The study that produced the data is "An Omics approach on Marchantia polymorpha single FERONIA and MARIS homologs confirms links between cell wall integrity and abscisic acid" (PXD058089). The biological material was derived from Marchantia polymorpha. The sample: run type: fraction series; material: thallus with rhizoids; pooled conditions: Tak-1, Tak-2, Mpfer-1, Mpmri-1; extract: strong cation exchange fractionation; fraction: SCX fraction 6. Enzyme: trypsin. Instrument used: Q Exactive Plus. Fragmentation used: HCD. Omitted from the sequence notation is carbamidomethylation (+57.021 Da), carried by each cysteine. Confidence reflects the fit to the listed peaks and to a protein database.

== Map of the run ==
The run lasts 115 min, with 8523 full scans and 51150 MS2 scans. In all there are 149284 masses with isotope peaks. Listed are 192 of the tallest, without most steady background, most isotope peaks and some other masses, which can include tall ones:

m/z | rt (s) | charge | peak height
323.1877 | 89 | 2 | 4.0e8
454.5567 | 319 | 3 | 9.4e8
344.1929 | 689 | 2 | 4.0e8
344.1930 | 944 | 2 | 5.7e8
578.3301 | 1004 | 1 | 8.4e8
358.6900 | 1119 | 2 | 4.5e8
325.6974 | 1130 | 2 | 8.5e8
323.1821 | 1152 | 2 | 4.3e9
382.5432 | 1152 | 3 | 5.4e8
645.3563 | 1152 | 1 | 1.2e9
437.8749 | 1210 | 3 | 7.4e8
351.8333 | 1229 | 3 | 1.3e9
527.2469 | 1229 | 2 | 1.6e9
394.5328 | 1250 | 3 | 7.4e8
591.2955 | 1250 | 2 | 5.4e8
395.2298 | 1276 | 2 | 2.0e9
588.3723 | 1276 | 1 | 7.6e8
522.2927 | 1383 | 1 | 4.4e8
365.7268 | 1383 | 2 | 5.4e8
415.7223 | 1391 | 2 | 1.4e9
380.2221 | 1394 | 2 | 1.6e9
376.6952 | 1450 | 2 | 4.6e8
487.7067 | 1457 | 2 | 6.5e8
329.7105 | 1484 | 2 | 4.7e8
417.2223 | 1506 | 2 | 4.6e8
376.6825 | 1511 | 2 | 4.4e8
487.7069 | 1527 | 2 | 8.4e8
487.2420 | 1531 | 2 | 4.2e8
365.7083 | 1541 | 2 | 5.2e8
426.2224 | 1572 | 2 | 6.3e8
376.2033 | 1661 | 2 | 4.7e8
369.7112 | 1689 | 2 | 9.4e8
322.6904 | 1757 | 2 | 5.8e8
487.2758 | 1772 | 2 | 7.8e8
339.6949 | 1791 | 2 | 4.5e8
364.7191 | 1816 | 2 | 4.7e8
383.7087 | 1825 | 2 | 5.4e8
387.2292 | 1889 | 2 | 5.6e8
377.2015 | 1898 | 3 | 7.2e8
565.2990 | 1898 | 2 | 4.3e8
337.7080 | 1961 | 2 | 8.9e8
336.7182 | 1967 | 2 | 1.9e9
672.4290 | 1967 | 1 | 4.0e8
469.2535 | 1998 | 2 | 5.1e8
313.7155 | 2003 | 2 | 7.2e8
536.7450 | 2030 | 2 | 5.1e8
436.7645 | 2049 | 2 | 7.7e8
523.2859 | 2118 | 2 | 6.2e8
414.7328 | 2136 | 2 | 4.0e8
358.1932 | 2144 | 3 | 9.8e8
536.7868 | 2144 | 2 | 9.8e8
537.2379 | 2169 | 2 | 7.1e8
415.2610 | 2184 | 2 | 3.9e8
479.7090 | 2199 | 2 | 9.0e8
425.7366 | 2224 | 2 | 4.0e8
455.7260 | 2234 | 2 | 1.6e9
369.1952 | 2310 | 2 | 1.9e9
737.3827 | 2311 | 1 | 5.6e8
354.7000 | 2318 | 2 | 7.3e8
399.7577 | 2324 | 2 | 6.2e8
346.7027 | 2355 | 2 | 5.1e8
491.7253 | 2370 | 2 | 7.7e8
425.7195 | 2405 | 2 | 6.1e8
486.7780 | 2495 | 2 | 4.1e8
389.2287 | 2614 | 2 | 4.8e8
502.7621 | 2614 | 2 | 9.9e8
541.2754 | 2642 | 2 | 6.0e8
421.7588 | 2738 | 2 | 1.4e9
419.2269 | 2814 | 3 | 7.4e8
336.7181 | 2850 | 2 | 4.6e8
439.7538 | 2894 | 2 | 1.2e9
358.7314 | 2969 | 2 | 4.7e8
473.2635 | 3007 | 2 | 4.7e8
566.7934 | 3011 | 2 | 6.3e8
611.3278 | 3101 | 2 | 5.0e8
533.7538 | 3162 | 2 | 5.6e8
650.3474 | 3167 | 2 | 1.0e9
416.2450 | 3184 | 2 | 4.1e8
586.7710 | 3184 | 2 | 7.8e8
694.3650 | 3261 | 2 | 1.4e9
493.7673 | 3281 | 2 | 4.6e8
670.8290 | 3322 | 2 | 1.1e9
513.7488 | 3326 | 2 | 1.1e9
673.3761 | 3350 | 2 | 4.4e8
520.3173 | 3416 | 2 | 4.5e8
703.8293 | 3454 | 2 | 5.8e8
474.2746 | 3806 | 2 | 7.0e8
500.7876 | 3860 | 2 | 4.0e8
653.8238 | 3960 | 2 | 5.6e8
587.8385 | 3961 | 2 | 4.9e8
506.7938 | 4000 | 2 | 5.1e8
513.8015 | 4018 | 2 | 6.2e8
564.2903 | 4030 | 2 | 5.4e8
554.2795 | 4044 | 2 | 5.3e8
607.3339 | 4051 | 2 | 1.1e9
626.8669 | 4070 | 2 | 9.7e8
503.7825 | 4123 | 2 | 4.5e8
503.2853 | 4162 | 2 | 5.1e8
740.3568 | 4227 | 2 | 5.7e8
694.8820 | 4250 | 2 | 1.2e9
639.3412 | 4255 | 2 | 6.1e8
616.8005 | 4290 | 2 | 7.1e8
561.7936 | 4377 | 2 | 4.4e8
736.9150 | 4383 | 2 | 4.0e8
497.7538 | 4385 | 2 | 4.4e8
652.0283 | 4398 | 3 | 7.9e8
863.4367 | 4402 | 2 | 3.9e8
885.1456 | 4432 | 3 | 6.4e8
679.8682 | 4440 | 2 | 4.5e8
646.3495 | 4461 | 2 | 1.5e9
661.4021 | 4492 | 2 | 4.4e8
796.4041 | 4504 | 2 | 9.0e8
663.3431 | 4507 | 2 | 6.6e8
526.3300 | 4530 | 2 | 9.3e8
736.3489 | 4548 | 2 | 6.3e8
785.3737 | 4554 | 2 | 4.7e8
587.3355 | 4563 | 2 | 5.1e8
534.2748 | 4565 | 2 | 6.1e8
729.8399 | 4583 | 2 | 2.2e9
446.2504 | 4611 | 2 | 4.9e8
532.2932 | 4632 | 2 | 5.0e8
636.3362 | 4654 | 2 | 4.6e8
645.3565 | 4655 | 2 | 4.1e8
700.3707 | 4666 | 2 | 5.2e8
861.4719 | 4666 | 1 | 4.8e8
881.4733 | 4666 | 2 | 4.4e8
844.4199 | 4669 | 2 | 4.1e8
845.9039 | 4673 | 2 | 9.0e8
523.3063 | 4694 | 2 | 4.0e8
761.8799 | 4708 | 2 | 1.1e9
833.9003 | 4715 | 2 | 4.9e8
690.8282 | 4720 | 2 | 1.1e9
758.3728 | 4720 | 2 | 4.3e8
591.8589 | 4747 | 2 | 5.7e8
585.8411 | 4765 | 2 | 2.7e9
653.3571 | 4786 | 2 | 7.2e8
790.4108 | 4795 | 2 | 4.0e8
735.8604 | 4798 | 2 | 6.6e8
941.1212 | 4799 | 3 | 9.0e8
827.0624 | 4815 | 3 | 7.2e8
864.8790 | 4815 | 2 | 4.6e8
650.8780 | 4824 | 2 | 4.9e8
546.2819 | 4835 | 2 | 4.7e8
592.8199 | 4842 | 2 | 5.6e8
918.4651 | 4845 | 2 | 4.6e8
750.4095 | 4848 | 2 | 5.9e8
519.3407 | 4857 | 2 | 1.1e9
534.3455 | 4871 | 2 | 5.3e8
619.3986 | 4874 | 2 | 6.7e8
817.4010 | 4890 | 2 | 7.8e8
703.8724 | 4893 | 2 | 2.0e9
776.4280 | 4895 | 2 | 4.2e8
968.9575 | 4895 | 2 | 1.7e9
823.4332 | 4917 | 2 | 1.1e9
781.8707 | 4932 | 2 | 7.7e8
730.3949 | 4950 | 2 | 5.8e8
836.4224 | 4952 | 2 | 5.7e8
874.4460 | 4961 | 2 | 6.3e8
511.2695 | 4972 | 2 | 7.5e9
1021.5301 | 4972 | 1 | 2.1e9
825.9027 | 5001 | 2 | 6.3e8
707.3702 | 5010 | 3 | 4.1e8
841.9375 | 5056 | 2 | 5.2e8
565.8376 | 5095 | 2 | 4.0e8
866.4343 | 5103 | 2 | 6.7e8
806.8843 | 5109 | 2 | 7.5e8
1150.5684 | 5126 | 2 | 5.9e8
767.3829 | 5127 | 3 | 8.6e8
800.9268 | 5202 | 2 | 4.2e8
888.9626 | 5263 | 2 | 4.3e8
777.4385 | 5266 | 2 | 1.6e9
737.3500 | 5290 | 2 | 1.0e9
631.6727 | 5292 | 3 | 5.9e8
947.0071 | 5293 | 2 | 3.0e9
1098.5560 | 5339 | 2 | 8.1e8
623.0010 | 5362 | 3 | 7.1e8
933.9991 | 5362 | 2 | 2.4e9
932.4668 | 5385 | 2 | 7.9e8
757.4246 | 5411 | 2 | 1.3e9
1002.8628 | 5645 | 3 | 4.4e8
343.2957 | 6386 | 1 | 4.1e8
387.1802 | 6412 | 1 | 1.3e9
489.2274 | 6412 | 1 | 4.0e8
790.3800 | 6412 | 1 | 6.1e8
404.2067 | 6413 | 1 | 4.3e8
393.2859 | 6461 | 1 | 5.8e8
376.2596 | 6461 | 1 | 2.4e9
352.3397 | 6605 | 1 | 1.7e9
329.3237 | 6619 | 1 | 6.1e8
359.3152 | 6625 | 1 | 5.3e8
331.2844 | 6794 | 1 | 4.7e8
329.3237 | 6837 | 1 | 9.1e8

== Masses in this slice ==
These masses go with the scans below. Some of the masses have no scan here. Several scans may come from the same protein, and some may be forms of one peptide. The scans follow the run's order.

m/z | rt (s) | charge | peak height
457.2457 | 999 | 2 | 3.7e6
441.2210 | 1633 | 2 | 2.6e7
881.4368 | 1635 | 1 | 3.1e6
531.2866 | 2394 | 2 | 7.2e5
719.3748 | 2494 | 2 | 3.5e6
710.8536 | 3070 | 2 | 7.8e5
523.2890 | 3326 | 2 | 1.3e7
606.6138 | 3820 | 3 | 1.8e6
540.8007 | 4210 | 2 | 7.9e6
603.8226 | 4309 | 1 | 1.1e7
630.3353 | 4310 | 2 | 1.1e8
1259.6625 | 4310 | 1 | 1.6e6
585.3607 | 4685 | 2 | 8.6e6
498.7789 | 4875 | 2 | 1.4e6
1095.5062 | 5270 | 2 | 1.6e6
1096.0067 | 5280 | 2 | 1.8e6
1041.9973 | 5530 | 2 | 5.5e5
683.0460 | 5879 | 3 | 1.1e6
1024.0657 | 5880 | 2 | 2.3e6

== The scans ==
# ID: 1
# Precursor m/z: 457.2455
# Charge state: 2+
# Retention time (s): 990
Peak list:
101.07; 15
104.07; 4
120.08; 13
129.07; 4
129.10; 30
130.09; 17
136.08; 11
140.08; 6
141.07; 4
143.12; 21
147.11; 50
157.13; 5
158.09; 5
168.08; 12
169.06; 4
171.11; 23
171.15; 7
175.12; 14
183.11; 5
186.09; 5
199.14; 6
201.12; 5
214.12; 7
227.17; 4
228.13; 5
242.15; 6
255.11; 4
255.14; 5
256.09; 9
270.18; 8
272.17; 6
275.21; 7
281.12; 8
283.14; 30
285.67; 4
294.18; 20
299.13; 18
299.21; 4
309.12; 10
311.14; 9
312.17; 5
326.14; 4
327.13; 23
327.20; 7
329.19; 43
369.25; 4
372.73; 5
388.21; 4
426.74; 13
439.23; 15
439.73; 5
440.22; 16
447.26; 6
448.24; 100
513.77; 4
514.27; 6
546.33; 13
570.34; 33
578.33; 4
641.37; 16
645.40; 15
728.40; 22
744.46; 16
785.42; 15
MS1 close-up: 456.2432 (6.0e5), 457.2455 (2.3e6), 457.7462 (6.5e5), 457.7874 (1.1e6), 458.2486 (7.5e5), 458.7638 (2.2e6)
Ranking:
* QGSALQGPR (confidence 0.99)
What each peak is: precursor-H2O(2+) 448.24, y3 329.19, y5 570.34, b4-NH3 327.13, y7 728.40, y6 641.37, y8 785.42, a1 101.07, b5-H2O 439.23, y1 175.12, b2-H2O 168.08, b3-NH3 256.09, y2 272.17, internal-LQ 242.15, b2 186.09, y3-NH3 312.17, a2 158.09, y2-NH3 255.14, b3-H2O 255.11, b2-NH3 169.06, b4-H2O 326.14, y5(2+) 285.67
Probably co-isolated: AVVVVGDKK [z=2] - y1 147.11, b2 171.11, b3 270.18, y2 275.21, b4 369.25, y4 447.26, y5 546.33, y6 645.40, y7 744.46

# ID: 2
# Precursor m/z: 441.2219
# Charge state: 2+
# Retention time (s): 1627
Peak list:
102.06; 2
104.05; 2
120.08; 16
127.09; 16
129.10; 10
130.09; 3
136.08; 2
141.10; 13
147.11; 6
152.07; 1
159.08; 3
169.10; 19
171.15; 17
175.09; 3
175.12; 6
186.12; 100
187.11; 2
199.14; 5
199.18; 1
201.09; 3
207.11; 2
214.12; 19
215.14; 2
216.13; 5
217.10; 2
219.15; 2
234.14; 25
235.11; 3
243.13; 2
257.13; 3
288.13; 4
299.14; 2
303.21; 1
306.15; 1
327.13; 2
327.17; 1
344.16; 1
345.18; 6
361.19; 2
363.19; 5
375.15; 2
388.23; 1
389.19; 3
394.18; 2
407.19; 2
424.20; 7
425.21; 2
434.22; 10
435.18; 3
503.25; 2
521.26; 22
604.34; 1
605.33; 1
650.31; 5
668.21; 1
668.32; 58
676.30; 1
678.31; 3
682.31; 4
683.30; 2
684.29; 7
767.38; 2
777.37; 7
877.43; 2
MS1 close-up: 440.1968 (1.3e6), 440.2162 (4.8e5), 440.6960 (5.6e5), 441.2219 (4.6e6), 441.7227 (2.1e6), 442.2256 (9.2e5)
Ranking:
* NVFSAESK (confidence 0.99)
What each peak is: a2 186.12, y6 668.32, y2 234.14, y5 521.26, b2 214.12, immonium F 120.08, y1-H2O 129.10, y4 434.22, y1 147.11, y3-H2O 345.18, y2-H2O 216.13, y3 363.19, y6-H2O 650.31, internal-FSA-H2O 288.13, y1-NH3 130.09, internal-AE 201.09, internal-SA 159.08, internal-FS 235.11, b3 361.19, internal-FS-H2O 217.10, internal-FS-CO 207.11, y5-H2O 503.25, immonium E 102.06, y7 767.38, b3-NH3 344.16, internal-FSA 306.15

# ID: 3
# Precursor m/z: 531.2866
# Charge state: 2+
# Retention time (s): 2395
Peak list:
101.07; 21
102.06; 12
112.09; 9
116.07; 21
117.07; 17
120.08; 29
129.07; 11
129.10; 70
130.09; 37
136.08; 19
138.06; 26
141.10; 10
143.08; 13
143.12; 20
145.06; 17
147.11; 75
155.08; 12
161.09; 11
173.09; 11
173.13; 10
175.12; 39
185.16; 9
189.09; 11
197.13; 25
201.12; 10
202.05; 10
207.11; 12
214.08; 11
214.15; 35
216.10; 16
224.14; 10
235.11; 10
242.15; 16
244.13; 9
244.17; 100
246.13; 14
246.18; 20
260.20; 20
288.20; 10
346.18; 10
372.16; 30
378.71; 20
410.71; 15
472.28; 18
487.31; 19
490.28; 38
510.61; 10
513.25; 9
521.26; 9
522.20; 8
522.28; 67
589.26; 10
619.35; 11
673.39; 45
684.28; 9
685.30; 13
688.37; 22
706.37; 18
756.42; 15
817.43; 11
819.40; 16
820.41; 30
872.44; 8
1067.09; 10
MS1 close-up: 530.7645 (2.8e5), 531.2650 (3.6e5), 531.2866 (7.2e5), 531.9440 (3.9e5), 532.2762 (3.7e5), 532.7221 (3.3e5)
Ranking:
* QLM(+15.99)GEQLVK (confidence 0.99)
What each peak is: y4(2+) 244.17, y1 147.11, y1-H2O 129.10, precursor-H2O(2+) 522.28, y6 673.39, y1-NH3 130.09, a2 214.15, b3-NH3 372.16, y7 820.41, a1 101.07, y2 246.18, y7-CH4SO(2+) 378.71, b2 242.15, y7-CH4SO 756.42, y7(2+) 410.71, b6-H2O 685.30, immonium E 102.06, b2-H2O 224.14

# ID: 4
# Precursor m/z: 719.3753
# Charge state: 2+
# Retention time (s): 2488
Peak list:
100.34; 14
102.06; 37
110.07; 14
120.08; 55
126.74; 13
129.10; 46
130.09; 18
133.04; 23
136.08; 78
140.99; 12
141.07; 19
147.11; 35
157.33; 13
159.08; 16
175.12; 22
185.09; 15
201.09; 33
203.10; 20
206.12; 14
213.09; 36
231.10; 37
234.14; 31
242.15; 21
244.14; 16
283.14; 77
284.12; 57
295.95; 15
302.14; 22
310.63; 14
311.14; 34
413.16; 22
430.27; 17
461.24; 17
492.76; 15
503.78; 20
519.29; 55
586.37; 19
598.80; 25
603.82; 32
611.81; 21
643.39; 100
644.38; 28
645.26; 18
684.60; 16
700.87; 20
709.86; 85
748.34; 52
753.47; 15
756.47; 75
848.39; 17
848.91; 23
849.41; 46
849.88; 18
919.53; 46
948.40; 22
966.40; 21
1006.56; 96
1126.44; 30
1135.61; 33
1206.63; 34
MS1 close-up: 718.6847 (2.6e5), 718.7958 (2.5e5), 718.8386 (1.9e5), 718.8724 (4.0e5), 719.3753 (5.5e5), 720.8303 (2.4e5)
Ranking: no confident match

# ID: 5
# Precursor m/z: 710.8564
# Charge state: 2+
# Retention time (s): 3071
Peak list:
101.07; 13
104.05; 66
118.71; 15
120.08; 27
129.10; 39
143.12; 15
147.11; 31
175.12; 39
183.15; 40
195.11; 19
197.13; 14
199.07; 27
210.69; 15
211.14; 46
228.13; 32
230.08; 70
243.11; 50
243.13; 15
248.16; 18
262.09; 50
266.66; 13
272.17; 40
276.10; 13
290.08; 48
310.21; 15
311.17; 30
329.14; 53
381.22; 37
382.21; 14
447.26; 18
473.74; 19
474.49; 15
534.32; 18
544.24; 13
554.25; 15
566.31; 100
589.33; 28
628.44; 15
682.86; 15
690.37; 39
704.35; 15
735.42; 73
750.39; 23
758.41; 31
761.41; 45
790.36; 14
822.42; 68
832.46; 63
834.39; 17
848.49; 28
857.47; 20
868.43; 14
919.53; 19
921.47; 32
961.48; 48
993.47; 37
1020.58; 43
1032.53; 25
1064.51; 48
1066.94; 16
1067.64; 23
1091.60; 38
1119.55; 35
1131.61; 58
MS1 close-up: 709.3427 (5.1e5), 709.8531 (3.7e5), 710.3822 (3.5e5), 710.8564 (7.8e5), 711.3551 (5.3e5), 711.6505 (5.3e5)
Ranking:
* LGMSAEAATAAAQTK (confidence 0.99)
What each peak is: immonium M 104.05, y9 832.46, y10 961.48, y8 761.41, y1-H2O 129.10, y7 690.37, y12 1119.55, y1 147.11, y6 589.33, y11 1032.53, y4 447.26, y2 248.16, a2 143.12, immonium Q 101.07, internal-GMS 276.10
Probably co-isolated: NDVATALPVSAPHK [z=2] - b2 230.08, b3 329.14, y3 381.22, y8 848.49, y9 919.53, y10 1020.58

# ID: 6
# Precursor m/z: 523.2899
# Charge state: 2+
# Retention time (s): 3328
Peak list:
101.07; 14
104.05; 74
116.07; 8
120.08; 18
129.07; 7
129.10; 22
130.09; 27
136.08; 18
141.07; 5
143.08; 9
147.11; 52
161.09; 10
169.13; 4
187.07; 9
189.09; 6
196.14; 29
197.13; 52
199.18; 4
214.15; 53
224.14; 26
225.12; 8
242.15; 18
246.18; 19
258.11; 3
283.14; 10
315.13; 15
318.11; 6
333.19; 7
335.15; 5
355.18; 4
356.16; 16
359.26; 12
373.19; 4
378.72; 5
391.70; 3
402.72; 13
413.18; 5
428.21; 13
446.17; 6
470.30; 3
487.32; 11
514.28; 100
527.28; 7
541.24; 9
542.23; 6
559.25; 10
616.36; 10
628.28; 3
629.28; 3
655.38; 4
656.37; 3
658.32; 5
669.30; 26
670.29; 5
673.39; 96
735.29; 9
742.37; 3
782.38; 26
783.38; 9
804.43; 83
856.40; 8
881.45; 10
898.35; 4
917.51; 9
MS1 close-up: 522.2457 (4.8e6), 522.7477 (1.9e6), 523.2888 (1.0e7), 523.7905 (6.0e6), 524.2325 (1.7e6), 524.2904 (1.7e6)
Relative to scan 3, this peptide measures about 15.99 Da lighter. Shared peaks include scan 3's b2, y1, y2 and y6. Shifted by that mass, divided by the ion's charge: scan 3's y7 to 804.43, y7(2+) to 402.72.
Ranking:
* QLMGEQLVK (confidence 0.99)
What each peak is: precursor-H2O(2+) 514.28, y6 673.39, y7 804.43, immonium M 104.05, a2 214.15, y1 147.11, y1-NH3 130.09, b6-H2O 669.30, b2-H2O 224.14, b7-H2O 782.38, y1-H2O 129.10, y2 246.18, b2 242.15, b3-NH3 356.16, internal-GEQ 315.13, a1 101.07, internal-GEQL 428.21, y7(2+) 402.72, y3 359.26, y4 487.32, y5 616.36, b5 559.25, b8-H2O 881.45, y8 917.51, internal-GE 187.07, b5-H2O 541.24, b2-NH3 225.12, b5-NH3 542.23, internal-MGEQ 446.17, internal-MGE 318.11, b6-NH3 670.29, b4-NH3 413.18, y6-H2O 655.38, b3-H2O 355.18, b3 373.19, y4-NH3 470.30, internal-EQ 258.11

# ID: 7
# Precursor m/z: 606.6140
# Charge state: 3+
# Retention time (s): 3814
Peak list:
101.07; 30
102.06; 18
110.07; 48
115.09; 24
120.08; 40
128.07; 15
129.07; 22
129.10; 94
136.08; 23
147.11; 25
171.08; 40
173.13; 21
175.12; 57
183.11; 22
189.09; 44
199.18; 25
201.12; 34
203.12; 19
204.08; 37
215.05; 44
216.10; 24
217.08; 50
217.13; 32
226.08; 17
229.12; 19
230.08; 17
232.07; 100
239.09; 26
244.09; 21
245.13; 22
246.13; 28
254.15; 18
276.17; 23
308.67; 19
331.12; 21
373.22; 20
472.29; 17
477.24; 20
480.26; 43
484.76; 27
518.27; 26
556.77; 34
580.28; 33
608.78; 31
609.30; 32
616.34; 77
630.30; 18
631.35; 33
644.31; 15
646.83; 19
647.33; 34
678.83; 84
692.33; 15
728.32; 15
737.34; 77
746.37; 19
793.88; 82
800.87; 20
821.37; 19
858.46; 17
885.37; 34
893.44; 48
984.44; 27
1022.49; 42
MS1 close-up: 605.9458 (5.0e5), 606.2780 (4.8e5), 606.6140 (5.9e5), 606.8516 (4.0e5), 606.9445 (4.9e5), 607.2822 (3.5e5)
Ranking:
* ACIDAAGHEFDISQQR (confidence 0.99)
What each peak is: b2 232.07, y14(2+) 793.88, y13(2+) 737.34, y1 175.12, immonium H 110.07, y7 893.44, y8 1022.49, immonium F 120.08, a2 204.08, y5 631.35, y9(2+) 580.28, y10(2+) 608.78, immonium Q 101.07, y4 518.27, y6 746.37, immonium E 102.06, y11(2+) 644.31

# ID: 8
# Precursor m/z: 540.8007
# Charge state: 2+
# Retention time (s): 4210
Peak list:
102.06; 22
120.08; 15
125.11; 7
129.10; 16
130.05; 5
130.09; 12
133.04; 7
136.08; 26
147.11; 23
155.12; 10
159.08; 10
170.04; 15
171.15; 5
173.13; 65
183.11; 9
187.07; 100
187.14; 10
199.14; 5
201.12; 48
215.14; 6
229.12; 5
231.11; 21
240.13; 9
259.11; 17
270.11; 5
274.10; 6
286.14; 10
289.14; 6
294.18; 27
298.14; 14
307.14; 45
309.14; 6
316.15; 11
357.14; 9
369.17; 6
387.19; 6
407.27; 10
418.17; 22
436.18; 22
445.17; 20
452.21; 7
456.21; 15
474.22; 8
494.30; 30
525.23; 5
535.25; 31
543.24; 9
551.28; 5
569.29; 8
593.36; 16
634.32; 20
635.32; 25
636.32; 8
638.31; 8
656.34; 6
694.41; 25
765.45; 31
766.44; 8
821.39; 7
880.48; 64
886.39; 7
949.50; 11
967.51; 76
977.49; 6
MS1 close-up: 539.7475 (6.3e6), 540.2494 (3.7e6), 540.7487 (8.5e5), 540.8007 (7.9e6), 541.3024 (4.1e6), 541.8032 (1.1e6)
Ranking:
* LSDATVSIFK (confidence 0.99)
What each peak is: internal-DA 187.07, y9 967.51, a2 173.13, y8 880.48, b2 201.12, y7 765.45, y4 494.30, y2 294.18, y6 694.41, y1 147.11, y5 593.36, y1-H2O 129.10, immonium F 120.08, b3-H2O 298.14, y1-NH3 130.09, y9-H2O 949.50, b3 316.15, y3 407.27, internal-DA-CO 159.08, b2-H2O 183.11, b6-H2O 569.29, b4 387.19, internal-SDA 274.10, b4-H2O 369.17

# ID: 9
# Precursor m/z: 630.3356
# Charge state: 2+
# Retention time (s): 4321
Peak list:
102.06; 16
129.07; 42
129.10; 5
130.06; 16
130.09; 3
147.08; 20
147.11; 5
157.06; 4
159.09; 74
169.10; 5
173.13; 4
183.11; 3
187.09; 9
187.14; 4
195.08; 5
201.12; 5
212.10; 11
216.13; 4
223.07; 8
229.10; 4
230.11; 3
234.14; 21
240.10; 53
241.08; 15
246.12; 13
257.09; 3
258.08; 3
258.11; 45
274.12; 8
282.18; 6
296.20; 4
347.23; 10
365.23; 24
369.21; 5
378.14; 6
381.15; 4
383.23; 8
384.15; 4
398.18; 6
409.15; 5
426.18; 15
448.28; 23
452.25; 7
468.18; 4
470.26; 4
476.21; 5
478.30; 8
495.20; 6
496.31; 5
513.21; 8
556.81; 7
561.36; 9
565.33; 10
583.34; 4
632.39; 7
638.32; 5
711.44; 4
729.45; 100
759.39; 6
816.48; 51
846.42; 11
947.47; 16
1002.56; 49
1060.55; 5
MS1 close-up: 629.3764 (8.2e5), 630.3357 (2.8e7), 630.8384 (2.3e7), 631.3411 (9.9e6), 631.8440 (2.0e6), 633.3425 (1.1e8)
Ranking:
* EQWSPALTISK (confidence 0.99)
What each peak is: y7 729.45, immonium W 159.09, b2-H2O 240.10, y8 816.48, y9 1002.56, b2 258.11, y7(2+) 365.23, y4 448.28, y2 234.14, a1 102.06, b3-H2O 426.18, b2-NH3 241.08, internal-WS-CO 246.12, y3 347.23, y5 561.36, internal-WS 274.12, b4-H2O 513.21, internal-PALT 383.23, y10-H2O(2+) 556.81, y6 632.39, internal-PAL 282.18, internal-PA 169.10, internal-PALTI 496.31, internal-SPAL 369.21, y1-H2O 129.10, y1 147.11, internal-IS 201.12, y7-H2O 711.44, internal-PALTIS 583.34, y2-H2O 216.13, internal-IS-CO 173.13, a2 230.11, y1-NH3 130.09, internal-IS-H2O 183.11

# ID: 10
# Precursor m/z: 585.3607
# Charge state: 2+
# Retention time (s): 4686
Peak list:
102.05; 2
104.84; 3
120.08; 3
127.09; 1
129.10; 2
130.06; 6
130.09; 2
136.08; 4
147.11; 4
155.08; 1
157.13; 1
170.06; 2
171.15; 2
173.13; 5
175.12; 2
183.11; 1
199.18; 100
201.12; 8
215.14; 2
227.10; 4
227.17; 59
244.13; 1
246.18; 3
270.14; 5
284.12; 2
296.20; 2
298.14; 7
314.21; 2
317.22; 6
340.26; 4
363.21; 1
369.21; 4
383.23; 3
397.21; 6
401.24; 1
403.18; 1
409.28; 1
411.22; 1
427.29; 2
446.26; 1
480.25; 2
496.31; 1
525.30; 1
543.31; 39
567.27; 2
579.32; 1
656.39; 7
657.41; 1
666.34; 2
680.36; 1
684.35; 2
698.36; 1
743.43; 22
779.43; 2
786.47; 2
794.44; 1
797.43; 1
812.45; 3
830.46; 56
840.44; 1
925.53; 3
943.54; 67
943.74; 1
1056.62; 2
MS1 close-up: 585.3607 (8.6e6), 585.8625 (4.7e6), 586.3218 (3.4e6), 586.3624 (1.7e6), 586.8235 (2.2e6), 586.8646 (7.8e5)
Ranking:
* LIISSLPEAVK (confidence 0.99)
What each peak is: a2 199.18, y9 943.54, b2 227.17, y8 830.46, y5 543.31, y7 743.43, internal-IS 201.12, internal-PEA 298.14, y6 656.39, internal-PEAV 397.21, y3 317.22, internal-IS-CO 173.13, y1 147.11, b3 340.26, internal-PE 227.10, y8-H2O 812.45, y2 246.18, y9-H2O 925.53, y1-H2O 129.10, y10 1056.62, y1-NH3 130.09, b4 427.29, internal-IIS 314.21, immonium E 102.05, internal-IIS-H2O 296.20, internal-IS-H2O 183.11, b5-H2O 496.31, y7-H2O(2+) 363.21, y5-H2O 525.30, y4 446.26, internal-IISS 401.24, internal-LPEA 411.22, b4-H2O 409.28

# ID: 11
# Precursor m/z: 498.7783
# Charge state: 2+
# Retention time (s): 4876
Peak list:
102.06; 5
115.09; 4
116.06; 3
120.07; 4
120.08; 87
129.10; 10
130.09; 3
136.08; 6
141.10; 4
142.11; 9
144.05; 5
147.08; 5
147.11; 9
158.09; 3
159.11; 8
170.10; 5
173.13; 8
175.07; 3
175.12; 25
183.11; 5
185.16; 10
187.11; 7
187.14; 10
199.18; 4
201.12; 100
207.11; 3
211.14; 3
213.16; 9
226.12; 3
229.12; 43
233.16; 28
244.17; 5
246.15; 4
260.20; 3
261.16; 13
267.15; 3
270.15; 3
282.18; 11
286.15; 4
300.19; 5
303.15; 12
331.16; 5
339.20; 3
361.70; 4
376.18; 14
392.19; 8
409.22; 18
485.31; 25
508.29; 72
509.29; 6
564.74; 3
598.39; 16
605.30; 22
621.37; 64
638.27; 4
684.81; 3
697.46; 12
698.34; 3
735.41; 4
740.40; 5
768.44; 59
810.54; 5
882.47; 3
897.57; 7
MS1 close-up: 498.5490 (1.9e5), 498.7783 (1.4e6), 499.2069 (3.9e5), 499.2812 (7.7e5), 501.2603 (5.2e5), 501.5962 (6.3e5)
Ranking:
* DLFIVYAR (confidence 0.99)
What each peak is: a2 201.12, immonium F 120.08, y4 508.29, y5 621.37, y6 768.44, b2 229.12, internal-LF-CO 233.16, y1 175.12, y3 409.22, b3 376.18, internal-LF 261.16, internal-IV-CO 185.16, internal-IV 213.16, y3-NH3 392.19, immonium Y 136.08, y2 246.15, y1-NH3 158.09

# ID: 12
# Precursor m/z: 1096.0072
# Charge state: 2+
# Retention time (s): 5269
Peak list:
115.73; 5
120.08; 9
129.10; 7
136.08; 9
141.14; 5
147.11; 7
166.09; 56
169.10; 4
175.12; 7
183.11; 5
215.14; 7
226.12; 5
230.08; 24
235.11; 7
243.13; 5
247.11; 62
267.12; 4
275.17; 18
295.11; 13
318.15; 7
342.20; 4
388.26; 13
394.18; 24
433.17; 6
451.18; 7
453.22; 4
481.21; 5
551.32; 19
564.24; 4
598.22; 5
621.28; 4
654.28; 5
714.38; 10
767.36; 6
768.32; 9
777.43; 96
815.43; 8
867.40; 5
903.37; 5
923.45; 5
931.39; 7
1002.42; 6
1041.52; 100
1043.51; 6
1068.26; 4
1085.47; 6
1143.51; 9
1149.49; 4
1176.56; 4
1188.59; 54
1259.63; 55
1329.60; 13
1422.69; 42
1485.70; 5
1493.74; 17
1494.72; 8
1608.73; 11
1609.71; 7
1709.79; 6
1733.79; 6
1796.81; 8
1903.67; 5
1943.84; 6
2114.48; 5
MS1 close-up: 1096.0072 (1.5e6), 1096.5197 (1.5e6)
Ranking:
* VM(+15.99)FSTDAYAFPETYYLGAK as its M+1 isotope (confidence 0.99)
What each peak is: y9 1041.52, b2 247.11, y11 1259.63, y10 1188.59, y12 1422.69, b3 394.18, y5 551.32, y3 275.17, y13 1493.74, internal-M(+15.99)F 295.11, y4 388.26, y6 714.38, b7 768.32, immonium F 120.08, immonium Y 136.08, y7 815.43, y1-H2O 129.10, y1 147.11, internal-FSTD 451.18, b8 931.39, internal-FS 235.11, b9 1002.42, y15 1709.79, internal-PETYYL 767.36, b4 481.21, b2-CH4SO 183.11, internal-M(+15.99)F-CO 267.12, a4 453.22, b10 1149.49, b5-H2O 564.24

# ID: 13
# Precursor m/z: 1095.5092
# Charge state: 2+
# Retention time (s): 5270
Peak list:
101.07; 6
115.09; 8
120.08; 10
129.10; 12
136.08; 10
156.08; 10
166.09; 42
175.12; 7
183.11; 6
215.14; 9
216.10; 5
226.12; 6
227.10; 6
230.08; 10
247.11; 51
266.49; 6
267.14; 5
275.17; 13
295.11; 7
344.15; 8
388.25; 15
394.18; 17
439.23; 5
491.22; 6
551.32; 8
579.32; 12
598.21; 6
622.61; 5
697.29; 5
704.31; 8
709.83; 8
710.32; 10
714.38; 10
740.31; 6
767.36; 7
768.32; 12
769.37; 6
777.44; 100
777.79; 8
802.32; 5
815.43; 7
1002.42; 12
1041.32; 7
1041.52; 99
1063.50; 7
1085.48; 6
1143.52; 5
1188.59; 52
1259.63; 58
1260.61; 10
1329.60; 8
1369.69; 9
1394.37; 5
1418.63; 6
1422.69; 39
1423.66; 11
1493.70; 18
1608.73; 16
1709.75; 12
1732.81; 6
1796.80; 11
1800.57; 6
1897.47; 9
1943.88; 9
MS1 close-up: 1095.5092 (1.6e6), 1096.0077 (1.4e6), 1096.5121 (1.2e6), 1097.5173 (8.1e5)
Ranking:
* VM(+15.99)FSTDAYAFPETYYLGAK (confidence 0.99)
What each peak is: y9 1041.52, y11 1259.63, y10 1188.59, b2 247.11, y12 1422.69, b3 394.18, y4 388.25, y3 275.17, y1-H2O 129.10, b7 768.32, b9 1002.42, y6 714.38, immonium F 120.08, immonium Y 136.08, y17 1943.88, y5 551.32, y7 815.43, internal-M(+15.99)F 295.11, precursor-CH4SO(2+) 1063.50, internal-PETYYL 767.36, b2-CH4SO 183.11, internal-PETY 491.22, internal-PE 227.10, b6 697.29

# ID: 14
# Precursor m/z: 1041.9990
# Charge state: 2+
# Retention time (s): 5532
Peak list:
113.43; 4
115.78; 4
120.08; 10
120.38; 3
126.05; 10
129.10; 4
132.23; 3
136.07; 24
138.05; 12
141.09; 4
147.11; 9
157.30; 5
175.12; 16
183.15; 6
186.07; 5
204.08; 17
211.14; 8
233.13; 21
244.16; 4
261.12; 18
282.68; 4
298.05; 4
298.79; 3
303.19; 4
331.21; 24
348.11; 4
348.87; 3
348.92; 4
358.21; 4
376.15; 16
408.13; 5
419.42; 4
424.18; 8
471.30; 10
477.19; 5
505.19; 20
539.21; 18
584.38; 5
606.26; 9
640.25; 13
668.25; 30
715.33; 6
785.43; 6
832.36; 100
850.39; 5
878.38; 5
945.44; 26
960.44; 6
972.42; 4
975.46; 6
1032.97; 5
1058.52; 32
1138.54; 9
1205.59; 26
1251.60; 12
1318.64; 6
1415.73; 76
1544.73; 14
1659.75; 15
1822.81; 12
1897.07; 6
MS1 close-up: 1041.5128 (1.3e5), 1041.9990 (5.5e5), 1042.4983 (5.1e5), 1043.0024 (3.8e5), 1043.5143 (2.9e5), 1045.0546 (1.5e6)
Ranking:
* YPYDEPLFLIPECDGVR (confidence 0.99)
What each peak is: y7 832.36, y12 1415.73, y9 1058.52, b5 668.25, y10 1205.59, y8 945.44, y3 331.21, immonium Y 136.07, a2 233.13, internal-PYDE 505.19, b4 539.21, b2 261.12, internal-PYD 376.15, y1 175.12, a5 640.25, b10 1251.60, immonium F 120.08, internal-PLFL 471.30, b9 1138.54, y5 606.26, b3 424.18, internal-PL 211.14, y16(2+) 960.44, internal-PL-CO 183.15, a7 850.39, precursor-H2O(2+) 1032.97, b7 878.38, internal-PLFLI 584.38, internal-YDE 408.13, internal-PLF 358.21

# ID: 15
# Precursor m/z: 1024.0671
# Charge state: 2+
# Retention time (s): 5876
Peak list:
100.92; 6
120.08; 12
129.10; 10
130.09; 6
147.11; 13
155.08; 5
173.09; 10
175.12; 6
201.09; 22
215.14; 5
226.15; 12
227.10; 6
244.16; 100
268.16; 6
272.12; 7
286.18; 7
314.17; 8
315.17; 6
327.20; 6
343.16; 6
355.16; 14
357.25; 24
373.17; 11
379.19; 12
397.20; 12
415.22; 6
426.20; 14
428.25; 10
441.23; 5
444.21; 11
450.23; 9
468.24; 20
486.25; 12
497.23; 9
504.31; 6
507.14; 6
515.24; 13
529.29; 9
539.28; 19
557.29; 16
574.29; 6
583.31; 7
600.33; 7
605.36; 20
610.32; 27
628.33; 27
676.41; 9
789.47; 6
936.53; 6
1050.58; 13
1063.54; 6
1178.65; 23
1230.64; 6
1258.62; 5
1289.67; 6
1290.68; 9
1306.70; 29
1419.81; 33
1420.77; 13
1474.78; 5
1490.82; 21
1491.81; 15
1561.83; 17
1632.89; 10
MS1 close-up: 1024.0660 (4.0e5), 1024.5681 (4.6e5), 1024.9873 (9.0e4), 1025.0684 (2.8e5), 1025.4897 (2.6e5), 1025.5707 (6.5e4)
Ranking:
* EAITAAALQQNFLATFIPK (confidence 0.99)
What each peak is: y2 244.16, y12 1419.81, y11 1306.70, b7-H2O 610.32, b7 628.33, y3 357.25, y10 1178.65, b2 201.09, y13 1490.82, y5 605.36, b5-H2O 468.24, b6-H2O 539.28, b6 557.29, y9 1050.58, y1 147.11, y2-H2O 226.15, b4-H2O 397.20, immonium F 120.08, b5 486.25, y15 1632.89, y1-H2O 129.10, a2 173.09, y11-NH3+i 1290.68, a6 529.29, y6 676.41, b3 314.17, a7 600.33, a3 286.18, a12 1230.64, y11-NH3 1289.67, y4 504.31, y1-NH3 130.09, b4 415.22, internal-AAAL 327.20, y7 789.47, internal-TAAA 315.17, b12 1258.62, internal-IT 215.14

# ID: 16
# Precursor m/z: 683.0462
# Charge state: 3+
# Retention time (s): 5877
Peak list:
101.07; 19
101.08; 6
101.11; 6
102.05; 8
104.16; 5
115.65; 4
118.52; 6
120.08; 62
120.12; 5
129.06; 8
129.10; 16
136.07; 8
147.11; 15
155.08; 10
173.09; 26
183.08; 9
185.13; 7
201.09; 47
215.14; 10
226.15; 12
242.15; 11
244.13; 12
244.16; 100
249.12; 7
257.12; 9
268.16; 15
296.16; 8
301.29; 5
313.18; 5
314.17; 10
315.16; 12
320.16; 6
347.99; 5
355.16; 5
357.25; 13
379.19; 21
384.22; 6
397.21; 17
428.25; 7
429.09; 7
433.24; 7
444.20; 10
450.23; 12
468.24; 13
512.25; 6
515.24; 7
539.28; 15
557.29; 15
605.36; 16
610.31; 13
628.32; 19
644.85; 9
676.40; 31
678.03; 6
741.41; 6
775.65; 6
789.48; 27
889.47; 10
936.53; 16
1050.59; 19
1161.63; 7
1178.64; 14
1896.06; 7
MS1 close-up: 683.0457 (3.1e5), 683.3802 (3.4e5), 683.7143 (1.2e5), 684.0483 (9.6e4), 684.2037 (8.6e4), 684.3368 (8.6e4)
The same neutral mass as scan 15, at another charge and at about the same time. The peaks in common include scan 15's y1, y2, y3, y5, y6, y7, y9 and y10.
Ranking:
* EAITAAALQQNFLATFIPK (confidence 0.99)
What each peak is: y2 244.16, immonium F 120.08, b2 201.09, y6 676.40, y7 789.48, a2 173.09, y9 1050.59, immonium Q 101.07, b7 628.32, b4-H2O 397.21, y1-H2O 129.10, y5 605.36, b6-H2O 539.28, y1 147.11, b6 557.29, y10 1178.64, b7-H2O 610.31, y3 357.25, b5-H2O 468.24, internal-TAAA 315.16, y2-H2O 226.15, internal-TAA 244.13, internal-LQ 242.15, b3 314.17, internal-IT 215.14, internal-QQ 257.12, b2-H2O 183.08, y11-H2O(2+) 644.85, a1 102.05, b3-H2O 296.16, internal-FLAT 433.24, y10-NH3 1161.63, internal-AI 185.13, internal-TF 249.12, internal-AALQ 384.22, b8 741.41, immonium K 101.11, internal-ATF 320.16, internal-ALQ 313.18

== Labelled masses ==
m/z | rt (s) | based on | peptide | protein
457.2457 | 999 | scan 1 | QGSALQGPR | Protein VACUOLELESS1 (A0A176VZF3)
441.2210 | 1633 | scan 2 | NVFSAESK | GS catalytic domain-containing protein (A0AAF6BLV0)
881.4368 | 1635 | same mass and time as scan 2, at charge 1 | NVFSAESK | GS catalytic domain-containing protein (A0AAF6BLV0)
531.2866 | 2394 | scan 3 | QLM(+15.99)GEQLVK | GS catalytic domain-containing protein (A0AAF6BLV0)
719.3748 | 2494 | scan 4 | unassigned | -
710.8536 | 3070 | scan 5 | LGMSAEAATAAAQTK | Protein VACUOLELESS1 (A0A176VZF3)
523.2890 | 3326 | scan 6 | QLMGEQLVK | GS catalytic domain-containing protein (A0AAF6BLV0)
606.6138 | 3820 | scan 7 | ACIDAAGHEFDISQQR | Protein VACUOLELESS1 (A0A176VZF3)
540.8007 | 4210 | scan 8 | LSDATVSIFK | Protein VACUOLELESS1 (A0A176VZF3)
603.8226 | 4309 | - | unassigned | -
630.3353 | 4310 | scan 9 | EQWSPALTISK | UBC core domain-containing protein (A0A176WFI7)
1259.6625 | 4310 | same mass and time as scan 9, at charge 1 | EQWSPALTISK | UBC core domain-containing protein (A0A176WFI7)
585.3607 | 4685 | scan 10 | LIISSLPEAVK | Protein VACUOLELESS1 (A0A176VZF3)
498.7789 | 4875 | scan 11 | DLFIVYAR | Protein VACUOLELESS1 (A0A176VZF3)
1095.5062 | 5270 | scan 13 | VM(+15.99)FSTDAYAFPETYYLGAK | GS catalytic domain-containing protein (A0AAF6BLV0)
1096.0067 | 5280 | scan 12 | VM(+15.99)FSTDAYAFPETYYLGAK as its M+1 isotope | GS catalytic domain-containing protein (A0AAF6BLV0)
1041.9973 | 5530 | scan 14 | YPYDEPLFLIPECDGVR | Protein VACUOLELESS1 (A0A176VZF3)
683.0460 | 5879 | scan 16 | EAITAAALQQNFLATFIPK | GS catalytic domain-containing protein (A0AAF6BLV0)
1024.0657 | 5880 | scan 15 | EAITAAALQQNFLATFIPK | GS catalytic domain-containing protein (A0AAF6BLV0)

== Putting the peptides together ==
- Scans 1, 5, 7, 8, 10, 11 and 14: 7 peptides of Protein VACUOLELESS1 (AXG93_3457s1150, A0A176VZF3). These scans cover residues 421-437, 450-459, 489-515, 719-726, 765-773 and 957-971 of its 1006 residues.
- Scans 2, 3, 6, 12, 13, 15 and 16: 4 peptides of GS catalytic domain-containing protein (Mp_5g24520, A0AAF6BLV0). These scans cover residues 334-352, 635-653, 677-684 and 830-838 of its 863 residues.